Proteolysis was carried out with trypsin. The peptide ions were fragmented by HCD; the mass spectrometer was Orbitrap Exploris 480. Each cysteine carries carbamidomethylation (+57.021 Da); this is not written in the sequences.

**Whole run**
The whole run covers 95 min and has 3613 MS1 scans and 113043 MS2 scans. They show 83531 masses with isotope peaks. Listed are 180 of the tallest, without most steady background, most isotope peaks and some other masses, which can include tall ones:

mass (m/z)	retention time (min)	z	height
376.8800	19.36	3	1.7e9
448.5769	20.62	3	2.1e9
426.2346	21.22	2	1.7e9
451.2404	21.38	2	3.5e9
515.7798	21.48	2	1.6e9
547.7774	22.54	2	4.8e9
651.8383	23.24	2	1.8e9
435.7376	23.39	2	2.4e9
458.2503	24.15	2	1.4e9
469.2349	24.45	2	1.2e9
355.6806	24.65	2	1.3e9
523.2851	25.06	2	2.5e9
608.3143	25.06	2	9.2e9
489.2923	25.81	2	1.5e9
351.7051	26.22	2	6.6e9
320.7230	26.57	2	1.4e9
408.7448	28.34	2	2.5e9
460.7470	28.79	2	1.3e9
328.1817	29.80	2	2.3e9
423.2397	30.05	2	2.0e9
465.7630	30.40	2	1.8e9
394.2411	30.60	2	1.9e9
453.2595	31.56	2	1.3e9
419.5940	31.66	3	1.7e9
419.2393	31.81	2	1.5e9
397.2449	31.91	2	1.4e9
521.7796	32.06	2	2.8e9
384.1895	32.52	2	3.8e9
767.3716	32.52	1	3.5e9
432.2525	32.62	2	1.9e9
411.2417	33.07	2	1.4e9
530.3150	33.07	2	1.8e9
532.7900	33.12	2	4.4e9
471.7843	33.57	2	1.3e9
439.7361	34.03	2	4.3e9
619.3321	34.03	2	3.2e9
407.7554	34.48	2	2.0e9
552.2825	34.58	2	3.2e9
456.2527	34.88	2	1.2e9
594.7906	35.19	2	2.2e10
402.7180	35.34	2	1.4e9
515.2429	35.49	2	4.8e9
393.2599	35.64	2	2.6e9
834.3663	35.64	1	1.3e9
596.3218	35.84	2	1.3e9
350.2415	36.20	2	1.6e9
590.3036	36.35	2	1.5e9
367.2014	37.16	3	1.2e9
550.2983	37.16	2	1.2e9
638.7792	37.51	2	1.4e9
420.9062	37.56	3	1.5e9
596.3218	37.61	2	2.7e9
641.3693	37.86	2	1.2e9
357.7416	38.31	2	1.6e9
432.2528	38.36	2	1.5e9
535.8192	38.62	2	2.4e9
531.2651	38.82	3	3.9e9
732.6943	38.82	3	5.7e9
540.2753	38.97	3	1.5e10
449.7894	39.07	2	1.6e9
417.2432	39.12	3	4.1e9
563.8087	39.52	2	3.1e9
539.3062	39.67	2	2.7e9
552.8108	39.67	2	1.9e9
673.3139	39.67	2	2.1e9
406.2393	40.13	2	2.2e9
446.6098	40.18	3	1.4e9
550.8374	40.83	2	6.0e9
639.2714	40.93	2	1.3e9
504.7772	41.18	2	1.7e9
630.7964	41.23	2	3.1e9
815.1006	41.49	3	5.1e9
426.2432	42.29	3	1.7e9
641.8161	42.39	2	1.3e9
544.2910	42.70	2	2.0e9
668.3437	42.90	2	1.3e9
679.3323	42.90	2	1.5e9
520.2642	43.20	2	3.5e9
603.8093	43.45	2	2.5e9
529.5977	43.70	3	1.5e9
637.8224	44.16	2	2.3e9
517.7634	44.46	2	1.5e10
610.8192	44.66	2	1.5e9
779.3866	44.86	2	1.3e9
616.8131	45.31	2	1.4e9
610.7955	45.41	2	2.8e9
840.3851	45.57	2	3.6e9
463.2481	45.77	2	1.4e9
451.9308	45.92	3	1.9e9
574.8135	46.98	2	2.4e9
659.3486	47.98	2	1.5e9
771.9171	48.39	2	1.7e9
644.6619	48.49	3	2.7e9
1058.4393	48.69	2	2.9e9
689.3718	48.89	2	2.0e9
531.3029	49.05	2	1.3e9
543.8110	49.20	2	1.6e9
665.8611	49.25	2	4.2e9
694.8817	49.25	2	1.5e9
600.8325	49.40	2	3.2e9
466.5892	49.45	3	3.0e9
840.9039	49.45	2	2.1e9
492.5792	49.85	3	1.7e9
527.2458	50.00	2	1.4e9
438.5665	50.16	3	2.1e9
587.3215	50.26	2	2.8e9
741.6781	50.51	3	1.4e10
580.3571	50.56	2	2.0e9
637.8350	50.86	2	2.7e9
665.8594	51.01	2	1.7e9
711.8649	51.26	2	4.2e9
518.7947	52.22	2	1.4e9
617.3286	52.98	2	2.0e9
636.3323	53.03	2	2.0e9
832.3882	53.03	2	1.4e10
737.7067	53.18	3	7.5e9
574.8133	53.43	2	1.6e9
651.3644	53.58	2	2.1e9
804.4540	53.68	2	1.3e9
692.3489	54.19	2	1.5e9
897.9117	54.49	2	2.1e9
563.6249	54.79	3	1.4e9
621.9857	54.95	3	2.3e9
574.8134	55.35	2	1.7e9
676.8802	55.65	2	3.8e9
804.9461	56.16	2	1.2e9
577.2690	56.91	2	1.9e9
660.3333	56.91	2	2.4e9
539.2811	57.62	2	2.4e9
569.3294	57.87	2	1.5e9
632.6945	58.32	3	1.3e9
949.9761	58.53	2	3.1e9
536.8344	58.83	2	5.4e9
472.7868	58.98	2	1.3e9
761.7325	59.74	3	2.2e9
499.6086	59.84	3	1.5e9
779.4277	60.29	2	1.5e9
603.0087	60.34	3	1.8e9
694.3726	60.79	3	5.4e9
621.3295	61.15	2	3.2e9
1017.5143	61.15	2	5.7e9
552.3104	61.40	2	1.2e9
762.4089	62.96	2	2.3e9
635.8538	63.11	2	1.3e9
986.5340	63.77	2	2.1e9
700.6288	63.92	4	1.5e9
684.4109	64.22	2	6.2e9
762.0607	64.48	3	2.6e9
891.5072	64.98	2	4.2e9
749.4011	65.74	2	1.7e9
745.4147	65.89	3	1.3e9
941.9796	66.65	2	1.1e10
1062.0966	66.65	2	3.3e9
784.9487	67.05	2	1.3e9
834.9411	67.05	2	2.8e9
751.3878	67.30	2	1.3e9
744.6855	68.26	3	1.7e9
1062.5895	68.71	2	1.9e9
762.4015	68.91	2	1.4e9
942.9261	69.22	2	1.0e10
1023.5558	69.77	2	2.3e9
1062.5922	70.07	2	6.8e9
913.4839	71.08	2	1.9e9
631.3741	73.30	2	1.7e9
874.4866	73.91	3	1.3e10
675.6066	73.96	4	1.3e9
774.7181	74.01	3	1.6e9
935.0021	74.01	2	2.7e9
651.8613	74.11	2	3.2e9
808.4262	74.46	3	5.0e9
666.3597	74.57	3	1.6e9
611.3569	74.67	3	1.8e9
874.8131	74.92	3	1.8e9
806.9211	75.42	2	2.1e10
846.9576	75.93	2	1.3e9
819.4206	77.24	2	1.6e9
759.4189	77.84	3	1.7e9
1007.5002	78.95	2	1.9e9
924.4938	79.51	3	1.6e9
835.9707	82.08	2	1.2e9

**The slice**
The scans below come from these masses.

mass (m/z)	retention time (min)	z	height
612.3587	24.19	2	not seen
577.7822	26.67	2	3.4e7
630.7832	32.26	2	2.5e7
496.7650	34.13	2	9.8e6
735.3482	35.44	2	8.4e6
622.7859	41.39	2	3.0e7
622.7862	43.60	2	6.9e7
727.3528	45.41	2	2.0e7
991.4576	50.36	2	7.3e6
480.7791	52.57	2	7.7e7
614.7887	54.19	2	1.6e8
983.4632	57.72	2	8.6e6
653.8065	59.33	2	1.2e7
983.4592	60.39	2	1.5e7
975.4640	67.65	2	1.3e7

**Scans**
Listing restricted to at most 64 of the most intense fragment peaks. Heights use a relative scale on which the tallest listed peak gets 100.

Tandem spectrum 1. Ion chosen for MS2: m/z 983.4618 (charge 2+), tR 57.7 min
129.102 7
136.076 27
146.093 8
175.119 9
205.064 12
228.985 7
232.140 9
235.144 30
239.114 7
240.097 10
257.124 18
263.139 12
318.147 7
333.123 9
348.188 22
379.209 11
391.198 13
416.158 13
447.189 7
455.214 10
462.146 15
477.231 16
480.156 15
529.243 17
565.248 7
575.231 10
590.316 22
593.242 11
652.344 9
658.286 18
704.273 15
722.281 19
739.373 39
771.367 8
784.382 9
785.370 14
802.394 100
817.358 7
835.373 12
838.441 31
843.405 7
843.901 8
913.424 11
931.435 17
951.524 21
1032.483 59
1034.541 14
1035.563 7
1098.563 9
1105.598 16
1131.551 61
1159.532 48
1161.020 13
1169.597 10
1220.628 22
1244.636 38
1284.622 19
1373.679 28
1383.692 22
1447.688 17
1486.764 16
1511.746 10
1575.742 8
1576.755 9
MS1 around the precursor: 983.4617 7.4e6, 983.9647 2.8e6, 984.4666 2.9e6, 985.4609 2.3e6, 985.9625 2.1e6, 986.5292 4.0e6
Best match: SGMGM[Oxidation]LEIVTEPDLENSK
Confidence: confident, 98%
Peaks accounted for: 129.102 is y1-H2O, 205.064 is GM[Oxidation] internal, 318.147 is GM[Oxidation]L internal, 333.123 is b4, 348.188 is y3, 416.158 is b5-CH4SO, 447.189 is GM[Oxidation]LE internal, 455.214 is EPDL internal, 462.146 is b5-H2O, 477.231 is y4, 480.156 is b5, 529.243 is b6-CH4SO, 565.248 is a6, 575.231 is b6-H2O, 590.316 is y5, 593.242 is b6, 658.286 is b7-CH4SO, 704.273 is b7-H2O, 722.281 is b7, 771.367 is b8-CH4SO, 784.382 is y7-H2O, 785.370 is y7-NH3, 802.394 is y7, 817.358 is b8-H2O, 835.373 is b8, 913.424 is y8-H2O, 931.435 is y8, 1032.483 is y9, 1131.551 is y10, 1244.636 is y11, 1373.679 is y12, 1486.764 is y13

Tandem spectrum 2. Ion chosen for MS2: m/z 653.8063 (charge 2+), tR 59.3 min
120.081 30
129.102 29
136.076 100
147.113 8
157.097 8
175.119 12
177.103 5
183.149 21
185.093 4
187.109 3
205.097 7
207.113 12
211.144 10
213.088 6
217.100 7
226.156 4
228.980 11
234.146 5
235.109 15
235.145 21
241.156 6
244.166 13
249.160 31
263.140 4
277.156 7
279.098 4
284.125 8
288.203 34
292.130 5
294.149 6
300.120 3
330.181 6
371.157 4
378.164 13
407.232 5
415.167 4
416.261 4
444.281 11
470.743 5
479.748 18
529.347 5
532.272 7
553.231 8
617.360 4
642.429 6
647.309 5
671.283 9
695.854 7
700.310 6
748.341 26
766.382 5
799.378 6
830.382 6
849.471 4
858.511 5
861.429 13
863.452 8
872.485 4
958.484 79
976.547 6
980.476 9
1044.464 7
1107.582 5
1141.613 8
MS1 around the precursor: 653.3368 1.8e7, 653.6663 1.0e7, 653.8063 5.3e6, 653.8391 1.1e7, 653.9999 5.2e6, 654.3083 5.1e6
Best match: VYDVMEYLM[Oxidation]K
Confidence: confident, 99%
Peaks accounted for: 129.102 is y1-H2O, 136.076 is Imm-Y, 147.113 is y1, 235.145 is a2, 263.140 is b2, 294.149 is y2, 378.164 is b3, 407.232 is y3, 553.231 is EYLM[Oxidation] internal, 766.382 is y6-CH4SO, 830.382 is y6, 980.476 is y8-CH4SO, 1044.464 is y8

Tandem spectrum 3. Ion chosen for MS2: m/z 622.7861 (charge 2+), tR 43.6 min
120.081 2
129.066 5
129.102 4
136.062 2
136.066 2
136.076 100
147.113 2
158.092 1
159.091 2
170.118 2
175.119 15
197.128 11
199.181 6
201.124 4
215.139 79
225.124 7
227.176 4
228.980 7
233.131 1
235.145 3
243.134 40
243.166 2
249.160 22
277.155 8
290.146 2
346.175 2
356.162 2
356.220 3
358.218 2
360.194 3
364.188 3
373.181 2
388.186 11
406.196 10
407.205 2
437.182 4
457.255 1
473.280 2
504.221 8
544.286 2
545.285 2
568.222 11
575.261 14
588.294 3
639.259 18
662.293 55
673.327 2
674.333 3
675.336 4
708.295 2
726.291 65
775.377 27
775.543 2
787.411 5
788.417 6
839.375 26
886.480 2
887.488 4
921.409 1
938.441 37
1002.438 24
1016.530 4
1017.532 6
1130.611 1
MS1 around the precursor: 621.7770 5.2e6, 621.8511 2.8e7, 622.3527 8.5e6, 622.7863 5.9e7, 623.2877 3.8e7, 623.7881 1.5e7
Best match: EIYLSAMM[Oxidation]DR
Confidence: fairly confident, 90%
Next best: EIYLSAM[Oxidation]MDR (doubtful, 5%)
Peaks accounted for (top candidate): 136.076 is Imm-Y, 158.092 is y1-NH3, 175.119 is y1, 201.124 is LS internal, 215.139 is a2, 225.124 is b2-H2O, 243.134 is b2, 249.160 is IY-CO internal, 277.155 is IY internal, 290.146 is y2, 346.175 is YLS-H2O internal, 364.188 is YLS internal, 373.181 is y3-CH4SO, 388.186 is b3-H2O, 406.196 is b3, 437.182 is y3, 504.221 is y4-CH4SO, 568.222 is y4, 575.261 is y5-CH4SO, 639.259 is y5, 662.293 is y6-CH4SO, 726.291 is y6, 775.377 is y7-CH4SO, 839.375 is y7, 938.441 is y8-CH4SO, 1002.438 is y8

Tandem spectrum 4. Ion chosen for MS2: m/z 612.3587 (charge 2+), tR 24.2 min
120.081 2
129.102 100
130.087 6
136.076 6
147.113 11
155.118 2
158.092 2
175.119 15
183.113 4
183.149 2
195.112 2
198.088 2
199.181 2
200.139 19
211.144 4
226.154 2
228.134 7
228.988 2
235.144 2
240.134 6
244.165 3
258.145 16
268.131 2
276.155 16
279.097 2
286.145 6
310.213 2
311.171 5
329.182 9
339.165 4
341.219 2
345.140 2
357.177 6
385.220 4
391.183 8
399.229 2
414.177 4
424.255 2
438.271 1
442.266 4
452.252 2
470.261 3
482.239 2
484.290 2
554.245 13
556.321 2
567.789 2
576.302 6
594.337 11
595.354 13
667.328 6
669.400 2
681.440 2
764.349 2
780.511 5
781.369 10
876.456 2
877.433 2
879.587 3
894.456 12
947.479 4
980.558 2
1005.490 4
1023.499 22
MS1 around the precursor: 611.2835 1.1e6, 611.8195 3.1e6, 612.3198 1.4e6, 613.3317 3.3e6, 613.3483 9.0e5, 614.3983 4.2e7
Best match: GSAEVVLRPAPK
Confidence: leaning, 75%
Peaks accounted for: 129.102 is y1-H2O, 130.087 is y1-NH3, 147.113 is y1, 198.088 is b3-H2O, 226.154 is y2-H2O, 244.165 is y2, 341.219 is y6^2, 345.140 is b4, 681.440 is y6, 780.511 is y7, 879.587 is y8, 980.558 is b10

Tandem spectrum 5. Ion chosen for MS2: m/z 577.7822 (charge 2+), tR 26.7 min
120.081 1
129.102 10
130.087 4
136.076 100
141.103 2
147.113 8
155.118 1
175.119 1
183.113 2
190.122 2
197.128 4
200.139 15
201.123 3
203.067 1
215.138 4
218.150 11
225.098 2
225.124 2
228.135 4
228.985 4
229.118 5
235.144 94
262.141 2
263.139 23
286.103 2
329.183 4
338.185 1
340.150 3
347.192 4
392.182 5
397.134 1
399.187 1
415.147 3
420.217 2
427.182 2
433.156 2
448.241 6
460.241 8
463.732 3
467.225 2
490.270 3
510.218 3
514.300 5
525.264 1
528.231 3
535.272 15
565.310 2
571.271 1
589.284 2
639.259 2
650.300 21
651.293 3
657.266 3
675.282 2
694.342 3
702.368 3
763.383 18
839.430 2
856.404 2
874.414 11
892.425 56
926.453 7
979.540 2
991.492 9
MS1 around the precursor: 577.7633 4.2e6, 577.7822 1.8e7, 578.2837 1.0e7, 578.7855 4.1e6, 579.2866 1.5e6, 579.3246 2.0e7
Best match: YVEIDSTEAK
Confidence: confident, 99%
Peaks accounted for: 129.102 is y1-H2O, 130.087 is y1-NH3, 136.076 is Imm-Y, 147.113 is y1, 200.139 is y2-H2O, 201.123 is y2-NH3, 203.067 is DS internal, 218.150 is y2, 229.118 is VE internal, 235.144 is a2, 263.139 is b2, 329.183 is y3-H2O, 347.192 is y3, 392.182 is b3, 433.156 is DSTE internal, 448.241 is y4, 535.272 is y5, 650.300 is y6, 763.383 is y7, 874.414 is y8-H2O, 892.425 is y8, 991.492 is y9

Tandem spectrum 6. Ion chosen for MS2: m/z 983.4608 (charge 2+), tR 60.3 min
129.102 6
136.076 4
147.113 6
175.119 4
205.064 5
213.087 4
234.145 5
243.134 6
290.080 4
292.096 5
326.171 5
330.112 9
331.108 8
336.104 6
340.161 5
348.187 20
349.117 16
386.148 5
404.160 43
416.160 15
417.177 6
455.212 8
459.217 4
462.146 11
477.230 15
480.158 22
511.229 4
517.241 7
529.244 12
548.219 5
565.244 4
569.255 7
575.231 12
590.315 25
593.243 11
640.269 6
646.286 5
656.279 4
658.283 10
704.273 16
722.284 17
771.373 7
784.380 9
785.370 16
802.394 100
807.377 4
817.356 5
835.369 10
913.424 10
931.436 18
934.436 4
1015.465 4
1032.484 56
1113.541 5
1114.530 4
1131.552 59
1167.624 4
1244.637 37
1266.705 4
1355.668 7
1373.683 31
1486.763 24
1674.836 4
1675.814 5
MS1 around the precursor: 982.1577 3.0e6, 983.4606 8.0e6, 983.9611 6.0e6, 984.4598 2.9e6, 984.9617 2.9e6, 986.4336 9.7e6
The same precursor as scan 1, but 3 min later. A modification may sit on another residue here, which would move the fragments between the two sites. Shared peaks include that scan's y5, y7, y8, y9, y10, y11, y12 and y13.
Best match: SGM[Oxidation]GMLEIVTEPDLENSK
Confidence: confident, 99%
Peaks accounted for: 129.102 is y1-H2O, 147.113 is y1, 205.064 is GM[Oxidation] internal, 213.087 is PD internal, 234.145 is y2, 243.134 is LE internal, 292.096 is b3, 326.171 is PDL internal, 331.108 is b4-H2O, 336.104 is M[Oxidation]GM internal, 348.187 is y3, 349.117 is b4, 416.160 is b5-CH4SO, 455.212 is EPDL internal, 459.217 is y4-H2O, 462.146 is b5-H2O, 477.230 is y4, 480.158 is b5, 529.244 is b6-CH4SO, 565.244 is a6, 569.255 is PDLEN internal, 575.231 is b6-H2O, 590.315 is y5, 593.243 is b6, 658.283 is b7-CH4SO, 704.273 is b7-H2O, 722.284 is b7, 771.373 is b8-CH4SO, 784.380 is y7-H2O, 785.370 is y7-NH3, 802.394 is y7, 807.377 is a8, 817.356 is b8-H2O, 835.369 is b8, 913.424 is y8-H2O, 931.436 is y8, 934.436 is b9, 1015.465 is y9-NH3, 1032.484 is y9, 1113.541 is y10-H2O, 1114.530 is y10-NH3, 1131.552 is y10, 1244.637 is y11, 1355.668 is y12-H2O, 1373.683 is y12, 1486.763 is y13, 1674.836 is y15

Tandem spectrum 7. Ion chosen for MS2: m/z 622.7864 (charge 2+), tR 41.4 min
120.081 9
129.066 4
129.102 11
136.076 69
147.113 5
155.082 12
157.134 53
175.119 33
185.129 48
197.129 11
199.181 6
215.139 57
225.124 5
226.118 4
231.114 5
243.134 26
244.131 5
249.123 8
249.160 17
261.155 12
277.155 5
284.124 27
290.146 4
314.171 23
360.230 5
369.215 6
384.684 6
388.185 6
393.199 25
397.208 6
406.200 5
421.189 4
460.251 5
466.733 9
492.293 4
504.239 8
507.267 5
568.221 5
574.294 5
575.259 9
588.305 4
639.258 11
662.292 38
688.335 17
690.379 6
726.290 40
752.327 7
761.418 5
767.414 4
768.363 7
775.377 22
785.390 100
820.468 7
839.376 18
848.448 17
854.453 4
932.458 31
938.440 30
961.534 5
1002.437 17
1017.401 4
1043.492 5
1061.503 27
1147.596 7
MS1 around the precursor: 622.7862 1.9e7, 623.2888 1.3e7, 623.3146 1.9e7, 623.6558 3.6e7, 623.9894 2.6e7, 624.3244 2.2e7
Same precursor as scan 3, but 2 min earlier. A modification may sit on another residue here, which would move the fragments between the two sites. The peaks in common include that scan's b3, y1, y2, y4, y5, y6, y7 and y8.
Best match: EIYLSAM[Oxidation]MDR
Confidence: tentative, 55%
Next best: EIYLSAMM[Oxidation]DR (tentative, 40%)
Peaks accounted for (top candidate): 136.076 is Imm-Y, 175.119 is y1, 215.139 is a2, 225.124 is b2-H2O, 243.134 is b2, 290.146 is y2, 388.185 is b3-H2O, 406.200 is b3, 421.189 is y3, 568.221 is y4, 575.259 is y5-CH4SO, 588.305 is b5-H2O, 639.258 is y5, 662.292 is y6-CH4SO, 726.290 is y6, 775.377 is y7-CH4SO, 839.376 is y7, 938.440 is y8-CH4SO, 1002.437 is y8

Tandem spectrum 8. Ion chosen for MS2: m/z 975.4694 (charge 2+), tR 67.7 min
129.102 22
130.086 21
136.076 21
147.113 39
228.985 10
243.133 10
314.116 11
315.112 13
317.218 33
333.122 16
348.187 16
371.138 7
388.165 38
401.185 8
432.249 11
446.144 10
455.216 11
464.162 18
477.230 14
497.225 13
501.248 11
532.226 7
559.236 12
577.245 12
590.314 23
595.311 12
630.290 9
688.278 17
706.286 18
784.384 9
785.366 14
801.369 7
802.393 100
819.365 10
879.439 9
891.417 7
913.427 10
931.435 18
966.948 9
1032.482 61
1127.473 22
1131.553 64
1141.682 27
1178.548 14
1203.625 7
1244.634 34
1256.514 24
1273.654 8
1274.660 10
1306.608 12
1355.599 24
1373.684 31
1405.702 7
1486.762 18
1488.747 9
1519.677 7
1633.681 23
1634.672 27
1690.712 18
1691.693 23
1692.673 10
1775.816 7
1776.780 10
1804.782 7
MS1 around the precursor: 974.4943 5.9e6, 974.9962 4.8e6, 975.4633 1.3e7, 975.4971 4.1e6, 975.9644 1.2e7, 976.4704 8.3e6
Relative to scan 6, this peptide measures about 15.98 Da lighter. Shared peaks include that scan's y5, y7, y8, y9, y10, y11, y12 and y13. Moved by the same mass: scan 6's b7 to 706.286.
Best match: SGMGMLEIVTEPDLENSK
Confidence: fairly confident, 90%
Peaks accounted for: 129.102 is y1-H2O, 130.086 is y1-NH3, 147.113 is y1, 243.133 is LE internal, 315.112 is b4-H2O, 333.122 is b4, 348.187 is y3, 455.216 is EPDL internal, 464.162 is b5, 477.230 is y4, 559.236 is b6-H2O, 577.245 is b6, 590.314 is y5, 688.278 is b7-H2O, 706.286 is b7, 784.384 is y7-H2O, 785.366 is y7-NH3, 801.369 is b8-H2O, 802.393 is y7, 819.365 is b8, 913.427 is y8-H2O, 931.435 is y8, 966.948 is precursor-NH3^2, 1032.482 is y9, 1131.553 is y10, 1244.634 is y11, 1373.684 is y12, 1486.762 is y13

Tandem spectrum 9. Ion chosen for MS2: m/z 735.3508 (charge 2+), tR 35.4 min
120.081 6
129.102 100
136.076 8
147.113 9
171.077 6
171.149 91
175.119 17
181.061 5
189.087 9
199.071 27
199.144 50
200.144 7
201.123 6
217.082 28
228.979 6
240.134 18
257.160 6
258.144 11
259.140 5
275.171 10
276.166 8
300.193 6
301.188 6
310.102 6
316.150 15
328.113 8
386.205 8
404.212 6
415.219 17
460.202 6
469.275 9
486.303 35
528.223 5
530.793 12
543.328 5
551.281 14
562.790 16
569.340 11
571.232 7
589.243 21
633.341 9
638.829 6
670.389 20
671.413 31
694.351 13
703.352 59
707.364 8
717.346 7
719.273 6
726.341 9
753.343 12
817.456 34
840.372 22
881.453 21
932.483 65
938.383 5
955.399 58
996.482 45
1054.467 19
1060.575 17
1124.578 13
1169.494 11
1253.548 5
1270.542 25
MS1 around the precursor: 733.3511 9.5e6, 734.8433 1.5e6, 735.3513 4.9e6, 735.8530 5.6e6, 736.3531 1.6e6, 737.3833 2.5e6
Best match: [Acetyl]-SSEKDFTM[Oxidation]PITR
Confidence: confident, 99%
Peaks accounted for: 120.081 is Imm-F, 175.119 is y1, 189.087 is a2, 199.071 is b2-H2O, 217.082 is b2, 259.140 is y2-NH3, 276.166 is y2, 328.113 is b3-H2O, 460.202 is SEKD internal, 469.275 is y4-NH3, 486.303 is y4, 530.793 is y9-CH4SO^2, 562.790 is y9^2, 569.340 is y5-CH4SO, 571.232 is b5-H2O, 589.243 is b5, 633.341 is y5, 670.389 is y6-CH4SO, 703.352 is precursor-CH4SO^2, 726.341 is precursor-H2O^2, 817.456 is y7-CH4SO, 881.453 is y7, 932.483 is y8-CH4SO, 996.482 is y8, 1060.575 is y9-CH4SO, 1124.578 is y9

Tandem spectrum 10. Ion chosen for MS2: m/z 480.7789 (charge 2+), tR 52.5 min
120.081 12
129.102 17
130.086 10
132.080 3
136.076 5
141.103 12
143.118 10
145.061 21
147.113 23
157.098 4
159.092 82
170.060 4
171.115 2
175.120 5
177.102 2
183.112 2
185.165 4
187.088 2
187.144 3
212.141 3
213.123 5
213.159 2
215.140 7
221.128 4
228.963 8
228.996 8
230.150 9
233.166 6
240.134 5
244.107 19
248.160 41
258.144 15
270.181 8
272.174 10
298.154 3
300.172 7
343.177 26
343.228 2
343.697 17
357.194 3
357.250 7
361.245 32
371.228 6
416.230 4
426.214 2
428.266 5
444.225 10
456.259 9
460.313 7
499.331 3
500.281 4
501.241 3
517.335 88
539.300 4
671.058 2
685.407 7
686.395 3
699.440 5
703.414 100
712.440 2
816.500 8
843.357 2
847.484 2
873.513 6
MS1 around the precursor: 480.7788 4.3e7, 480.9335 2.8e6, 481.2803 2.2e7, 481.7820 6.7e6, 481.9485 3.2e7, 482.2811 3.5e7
Best match: SGLWGVLTK
Confidence: confident, 99%
Peaks accounted for: 129.102 is y1-H2O, 130.086 is y1-NH3, 143.118 is GL-CO internal, 145.061 is b2, 147.113 is y1, 157.098 is GV internal, 159.092 is Imm-W, 171.115 is GL internal, 185.165 is VL-CO internal, 187.144 is LT-CO internal, 213.159 is VL internal, 215.140 is LT internal, 230.150 is a3, 240.134 is b3-H2O, 244.107 is WG internal, 248.160 is y2, 258.144 is b3, 270.181 is GVL internal, 272.174 is LW-CO internal, 300.172 is LW internal, 343.177 is WGV internal, 343.697 is y6-NH3^2, 357.194 is GLW internal, 361.245 is y3, 371.228 is GVLT internal, 416.230 is a4, 426.214 is b4-H2O, 444.225 is b4, 456.259 is LWGV internal, 460.313 is y4, 501.241 is b5, 517.335 is y5, 685.407 is y6-H2O, 703.414 is y6, 816.500 is y7, 873.513 is y8

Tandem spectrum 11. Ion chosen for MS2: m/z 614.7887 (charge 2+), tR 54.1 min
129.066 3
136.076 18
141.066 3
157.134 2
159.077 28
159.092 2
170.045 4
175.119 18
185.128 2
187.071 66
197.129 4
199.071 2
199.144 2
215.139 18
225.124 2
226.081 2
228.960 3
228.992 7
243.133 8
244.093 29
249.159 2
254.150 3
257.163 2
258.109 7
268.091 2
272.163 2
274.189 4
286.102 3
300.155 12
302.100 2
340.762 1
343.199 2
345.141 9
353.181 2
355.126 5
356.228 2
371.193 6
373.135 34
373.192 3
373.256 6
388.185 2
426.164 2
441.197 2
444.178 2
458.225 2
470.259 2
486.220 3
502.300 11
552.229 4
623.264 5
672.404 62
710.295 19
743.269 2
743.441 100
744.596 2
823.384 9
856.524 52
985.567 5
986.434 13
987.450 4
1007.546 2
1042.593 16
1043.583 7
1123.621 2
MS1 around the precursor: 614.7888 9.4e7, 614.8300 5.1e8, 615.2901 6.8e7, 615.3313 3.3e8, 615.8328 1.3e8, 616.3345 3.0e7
Against scan 3, the neutral mass is about 15.99 Da lighter. Shared peaks include scan 3's b2 and y1. Moved by the same mass: scan 3's y4 to 552.229, y5 to 623.264, y6 to 710.295, y7 to 823.384, y8 to 986.434.
Best match: EIYLSAMMDR
Confidence: confident, 99%
Peaks accounted for: 136.076 is Imm-Y, 175.119 is y1, 215.139 is a2, 225.124 is b2-H2O, 243.133 is b2, 388.185 is b3-H2O, 552.229 is y4, 623.264 is y5, 710.295 is y6, 823.384 is y7, 986.434 is y8

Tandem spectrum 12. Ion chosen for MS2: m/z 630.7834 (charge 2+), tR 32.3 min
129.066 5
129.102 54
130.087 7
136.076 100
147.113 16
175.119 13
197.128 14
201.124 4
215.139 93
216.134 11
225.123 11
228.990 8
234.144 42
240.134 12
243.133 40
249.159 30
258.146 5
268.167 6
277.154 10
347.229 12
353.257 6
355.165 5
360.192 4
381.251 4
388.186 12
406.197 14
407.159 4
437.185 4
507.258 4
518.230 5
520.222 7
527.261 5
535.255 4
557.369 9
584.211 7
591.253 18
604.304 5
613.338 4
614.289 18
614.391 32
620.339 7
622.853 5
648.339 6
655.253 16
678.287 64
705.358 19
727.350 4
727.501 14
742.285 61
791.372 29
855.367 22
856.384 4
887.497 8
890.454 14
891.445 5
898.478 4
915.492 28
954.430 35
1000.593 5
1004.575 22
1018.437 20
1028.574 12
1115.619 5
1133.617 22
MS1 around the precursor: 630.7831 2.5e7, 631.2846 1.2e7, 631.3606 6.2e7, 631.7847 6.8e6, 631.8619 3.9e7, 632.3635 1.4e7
Against scan 3, the neutral mass is about 15.99 Da heavier. Shared peaks include scan 3's b2, b3, y1 and y3. Moved by the same mass: scan 3's y4 to 584.211, y5 to 655.253, y6 to 742.285, y7 to 855.367, y8 to 1018.437.
Best match: EIYLSAM[Oxidation]M[Oxidation]DR
Confidence: confident, 99%
Peaks accounted for: 136.076 is Imm-Y, 175.119 is y1, 215.139 is a2, 225.123 is b2-H2O, 243.133 is b2, 388.186 is b3-H2O, 406.197 is b3, 437.185 is y3, 520.222 is y4-CH4SO, 584.211 is y4, 591.253 is y5-CH4SO, 655.253 is y5, 678.287 is y6-CH4SO, 742.285 is y6, 791.372 is y7-CH4SO, 855.367 is y7, 954.430 is y8-CH4SO, 1018.437 is y8

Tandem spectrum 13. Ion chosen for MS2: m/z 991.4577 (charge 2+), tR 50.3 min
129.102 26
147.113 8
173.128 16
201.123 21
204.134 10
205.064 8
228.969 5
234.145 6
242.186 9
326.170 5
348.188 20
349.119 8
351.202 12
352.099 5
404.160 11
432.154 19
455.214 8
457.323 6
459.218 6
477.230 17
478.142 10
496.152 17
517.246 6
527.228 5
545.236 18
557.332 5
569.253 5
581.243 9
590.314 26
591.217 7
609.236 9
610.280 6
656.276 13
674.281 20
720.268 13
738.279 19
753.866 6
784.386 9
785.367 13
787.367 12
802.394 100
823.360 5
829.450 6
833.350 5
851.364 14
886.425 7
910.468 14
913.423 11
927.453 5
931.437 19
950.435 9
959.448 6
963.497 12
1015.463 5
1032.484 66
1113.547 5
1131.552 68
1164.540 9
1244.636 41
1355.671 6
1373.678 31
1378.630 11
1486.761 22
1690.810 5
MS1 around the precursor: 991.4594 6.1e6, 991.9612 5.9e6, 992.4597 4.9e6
Relative to scan 1, this peptide measures about 15.99 Da heavier. The peaks in common include that scan's y5, y7, y8, y9, y10, y11, y12 and y13. Shifted by that mass: scan 1's b4 to 349.119, b5 to 496.152, b6 to 609.236, b7 to 738.279, b8 to 851.364.
Best match: SGM[Oxidation]GM[Oxidation]LEIVTEPDLENSK
Confidence: confident, 99%
Peaks accounted for: 129.102 is y1-H2O, 147.113 is y1, 173.128 is VT-CO internal, 201.123 is VT internal, 205.064 is GM[Oxidation] internal, 234.145 is y2, 326.170 is PDL internal, 348.188 is y3, 349.119 is b4, 352.099 is M[Oxidation]GM[Oxidation] internal, 432.154 is b5-CH4SO, 455.214 is EPDL internal, 459.218 is y4-H2O, 477.230 is y4, 478.142 is b5-H2O, 496.152 is b5, 545.236 is b6-CH4SO, 569.253 is PDLEN internal, 581.243 is a6, 590.314 is y5, 609.236 is b6, 674.281 is b7-CH4SO, 720.268 is b7-H2O, 738.279 is b7, 784.386 is y7-H2O, 785.367 is y7-NH3, 787.367 is b8-CH4SO, 802.394 is y7, 833.350 is b8-H2O, 851.364 is b8, 913.423 is y8-H2O, 931.437 is y8, 950.435 is b9, 1015.463 is y9-NH3, 1032.484 is y9, 1113.547 is y10-H2O, 1131.552 is y10, 1244.636 is y11, 1355.671 is y12-H2O, 1373.678 is y12, 1486.761 is y13, 1690.810 is y15

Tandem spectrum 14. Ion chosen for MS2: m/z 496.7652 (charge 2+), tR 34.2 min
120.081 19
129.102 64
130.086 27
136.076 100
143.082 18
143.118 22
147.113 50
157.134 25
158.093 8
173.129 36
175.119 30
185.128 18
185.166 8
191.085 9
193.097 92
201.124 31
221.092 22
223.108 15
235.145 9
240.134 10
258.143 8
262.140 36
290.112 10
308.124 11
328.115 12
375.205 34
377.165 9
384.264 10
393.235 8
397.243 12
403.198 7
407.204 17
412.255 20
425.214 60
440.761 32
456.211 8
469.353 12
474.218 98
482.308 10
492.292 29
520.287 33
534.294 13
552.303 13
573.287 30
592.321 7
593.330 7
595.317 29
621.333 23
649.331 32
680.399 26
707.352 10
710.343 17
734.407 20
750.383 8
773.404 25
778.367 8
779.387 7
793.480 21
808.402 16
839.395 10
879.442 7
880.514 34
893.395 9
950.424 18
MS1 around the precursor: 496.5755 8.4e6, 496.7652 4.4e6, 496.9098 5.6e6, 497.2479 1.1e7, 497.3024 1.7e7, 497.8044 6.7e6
Best match: LATGGAFPMK
Confidence: fairly confident, 90%
Peaks accounted for: 120.081 is Imm-F, 129.102 is y1-H2O, 130.086 is y1-NH3, 147.113 is y1, 157.134 is a2, 185.128 is b2, 375.205 is y3, 707.352 is y7, 808.402 is y8, 879.442 is y9

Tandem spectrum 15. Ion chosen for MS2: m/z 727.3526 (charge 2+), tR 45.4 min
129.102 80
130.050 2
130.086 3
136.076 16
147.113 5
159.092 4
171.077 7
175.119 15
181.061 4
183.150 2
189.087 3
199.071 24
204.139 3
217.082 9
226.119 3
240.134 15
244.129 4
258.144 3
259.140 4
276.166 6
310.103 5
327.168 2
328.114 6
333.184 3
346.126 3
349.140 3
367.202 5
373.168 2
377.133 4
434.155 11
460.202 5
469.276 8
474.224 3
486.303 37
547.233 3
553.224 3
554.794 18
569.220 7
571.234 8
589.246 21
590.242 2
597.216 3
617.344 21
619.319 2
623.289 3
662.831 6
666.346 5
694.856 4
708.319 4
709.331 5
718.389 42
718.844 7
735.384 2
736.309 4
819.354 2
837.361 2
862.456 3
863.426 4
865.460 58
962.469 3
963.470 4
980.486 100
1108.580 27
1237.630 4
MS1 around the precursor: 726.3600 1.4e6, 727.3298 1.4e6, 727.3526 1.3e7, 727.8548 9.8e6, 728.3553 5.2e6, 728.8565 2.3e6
Relative to scan 9, this peptide measures about 16.00 Da lighter. Shared peaks include scan 9's b2, b5, y1, y2 and y4. Shifted by that mass, divided by the ion's charge: scan 9's y5 to 617.344, y7 to 865.460, y8 to 980.486, y9 to 1108.580, y9^2 to 554.794.
Best match: [Acetyl]-SSEKDFTMPITR
Confidence: confident, 99%
Peaks accounted for: 130.050 is b1, 175.119 is y1, 189.087 is a2, 199.071 is b2-H2O, 217.082 is b2, 240.134 is EK-H2O internal, 244.129 is KD internal, 258.144 is EK internal, 259.140 is y2-NH3, 276.166 is y2, 328.114 is b3-H2O, 346.126 is b3, 373.168 is EKD internal, 460.202 is SEKD internal, 469.276 is y4-NH3, 474.224 is b4, 486.303 is y4, 554.794 is y9^2, 571.234 is b5-H2O, 589.246 is b5, 617.344 is y5, 619.319 is y10^2, 662.831 is y11^2, 708.319 is a6, 718.389 is y6, 718.844 is precursor-NH3^2, 736.309 is b6, 819.354 is b7-H2O, 837.361 is b7, 865.460 is y7, 962.469 is y8-H2O, 963.470 is y8-H2O isotope, 980.486 is y8, 1108.580 is y9, 1237.630 is y10

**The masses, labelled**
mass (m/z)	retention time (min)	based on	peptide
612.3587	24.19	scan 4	GSAEVVLRPAPK (uncertain)
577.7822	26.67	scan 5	YVEIDSTEAK
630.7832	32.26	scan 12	EIYLSAM[Oxidation]M[Oxidation]DR
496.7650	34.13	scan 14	LATGGAFPMK
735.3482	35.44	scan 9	[Acetyl]-SSEKDFTM[Oxidation]PITR
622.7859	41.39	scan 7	EIYLSAM[Oxidation]MDR (site uncertain)
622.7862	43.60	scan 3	EIYLSAMM[Oxidation]DR (site uncertain)
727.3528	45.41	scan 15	[Acetyl]-SSEKDFTMPITR
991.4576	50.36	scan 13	SGM[Oxidation]GM[Oxidation]LEIVTEPDLENSK
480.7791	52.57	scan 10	SGLWGVLTK
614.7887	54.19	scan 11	EIYLSAMMDR
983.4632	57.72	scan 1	SGMGM[Oxidation]LEIVTEPDLENSK
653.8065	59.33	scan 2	VYDVMEYLM[Oxidation]K
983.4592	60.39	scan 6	SGM[Oxidation]GMLEIVTEPDLENSK
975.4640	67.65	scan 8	SGMGMLEIVTEPDLENSK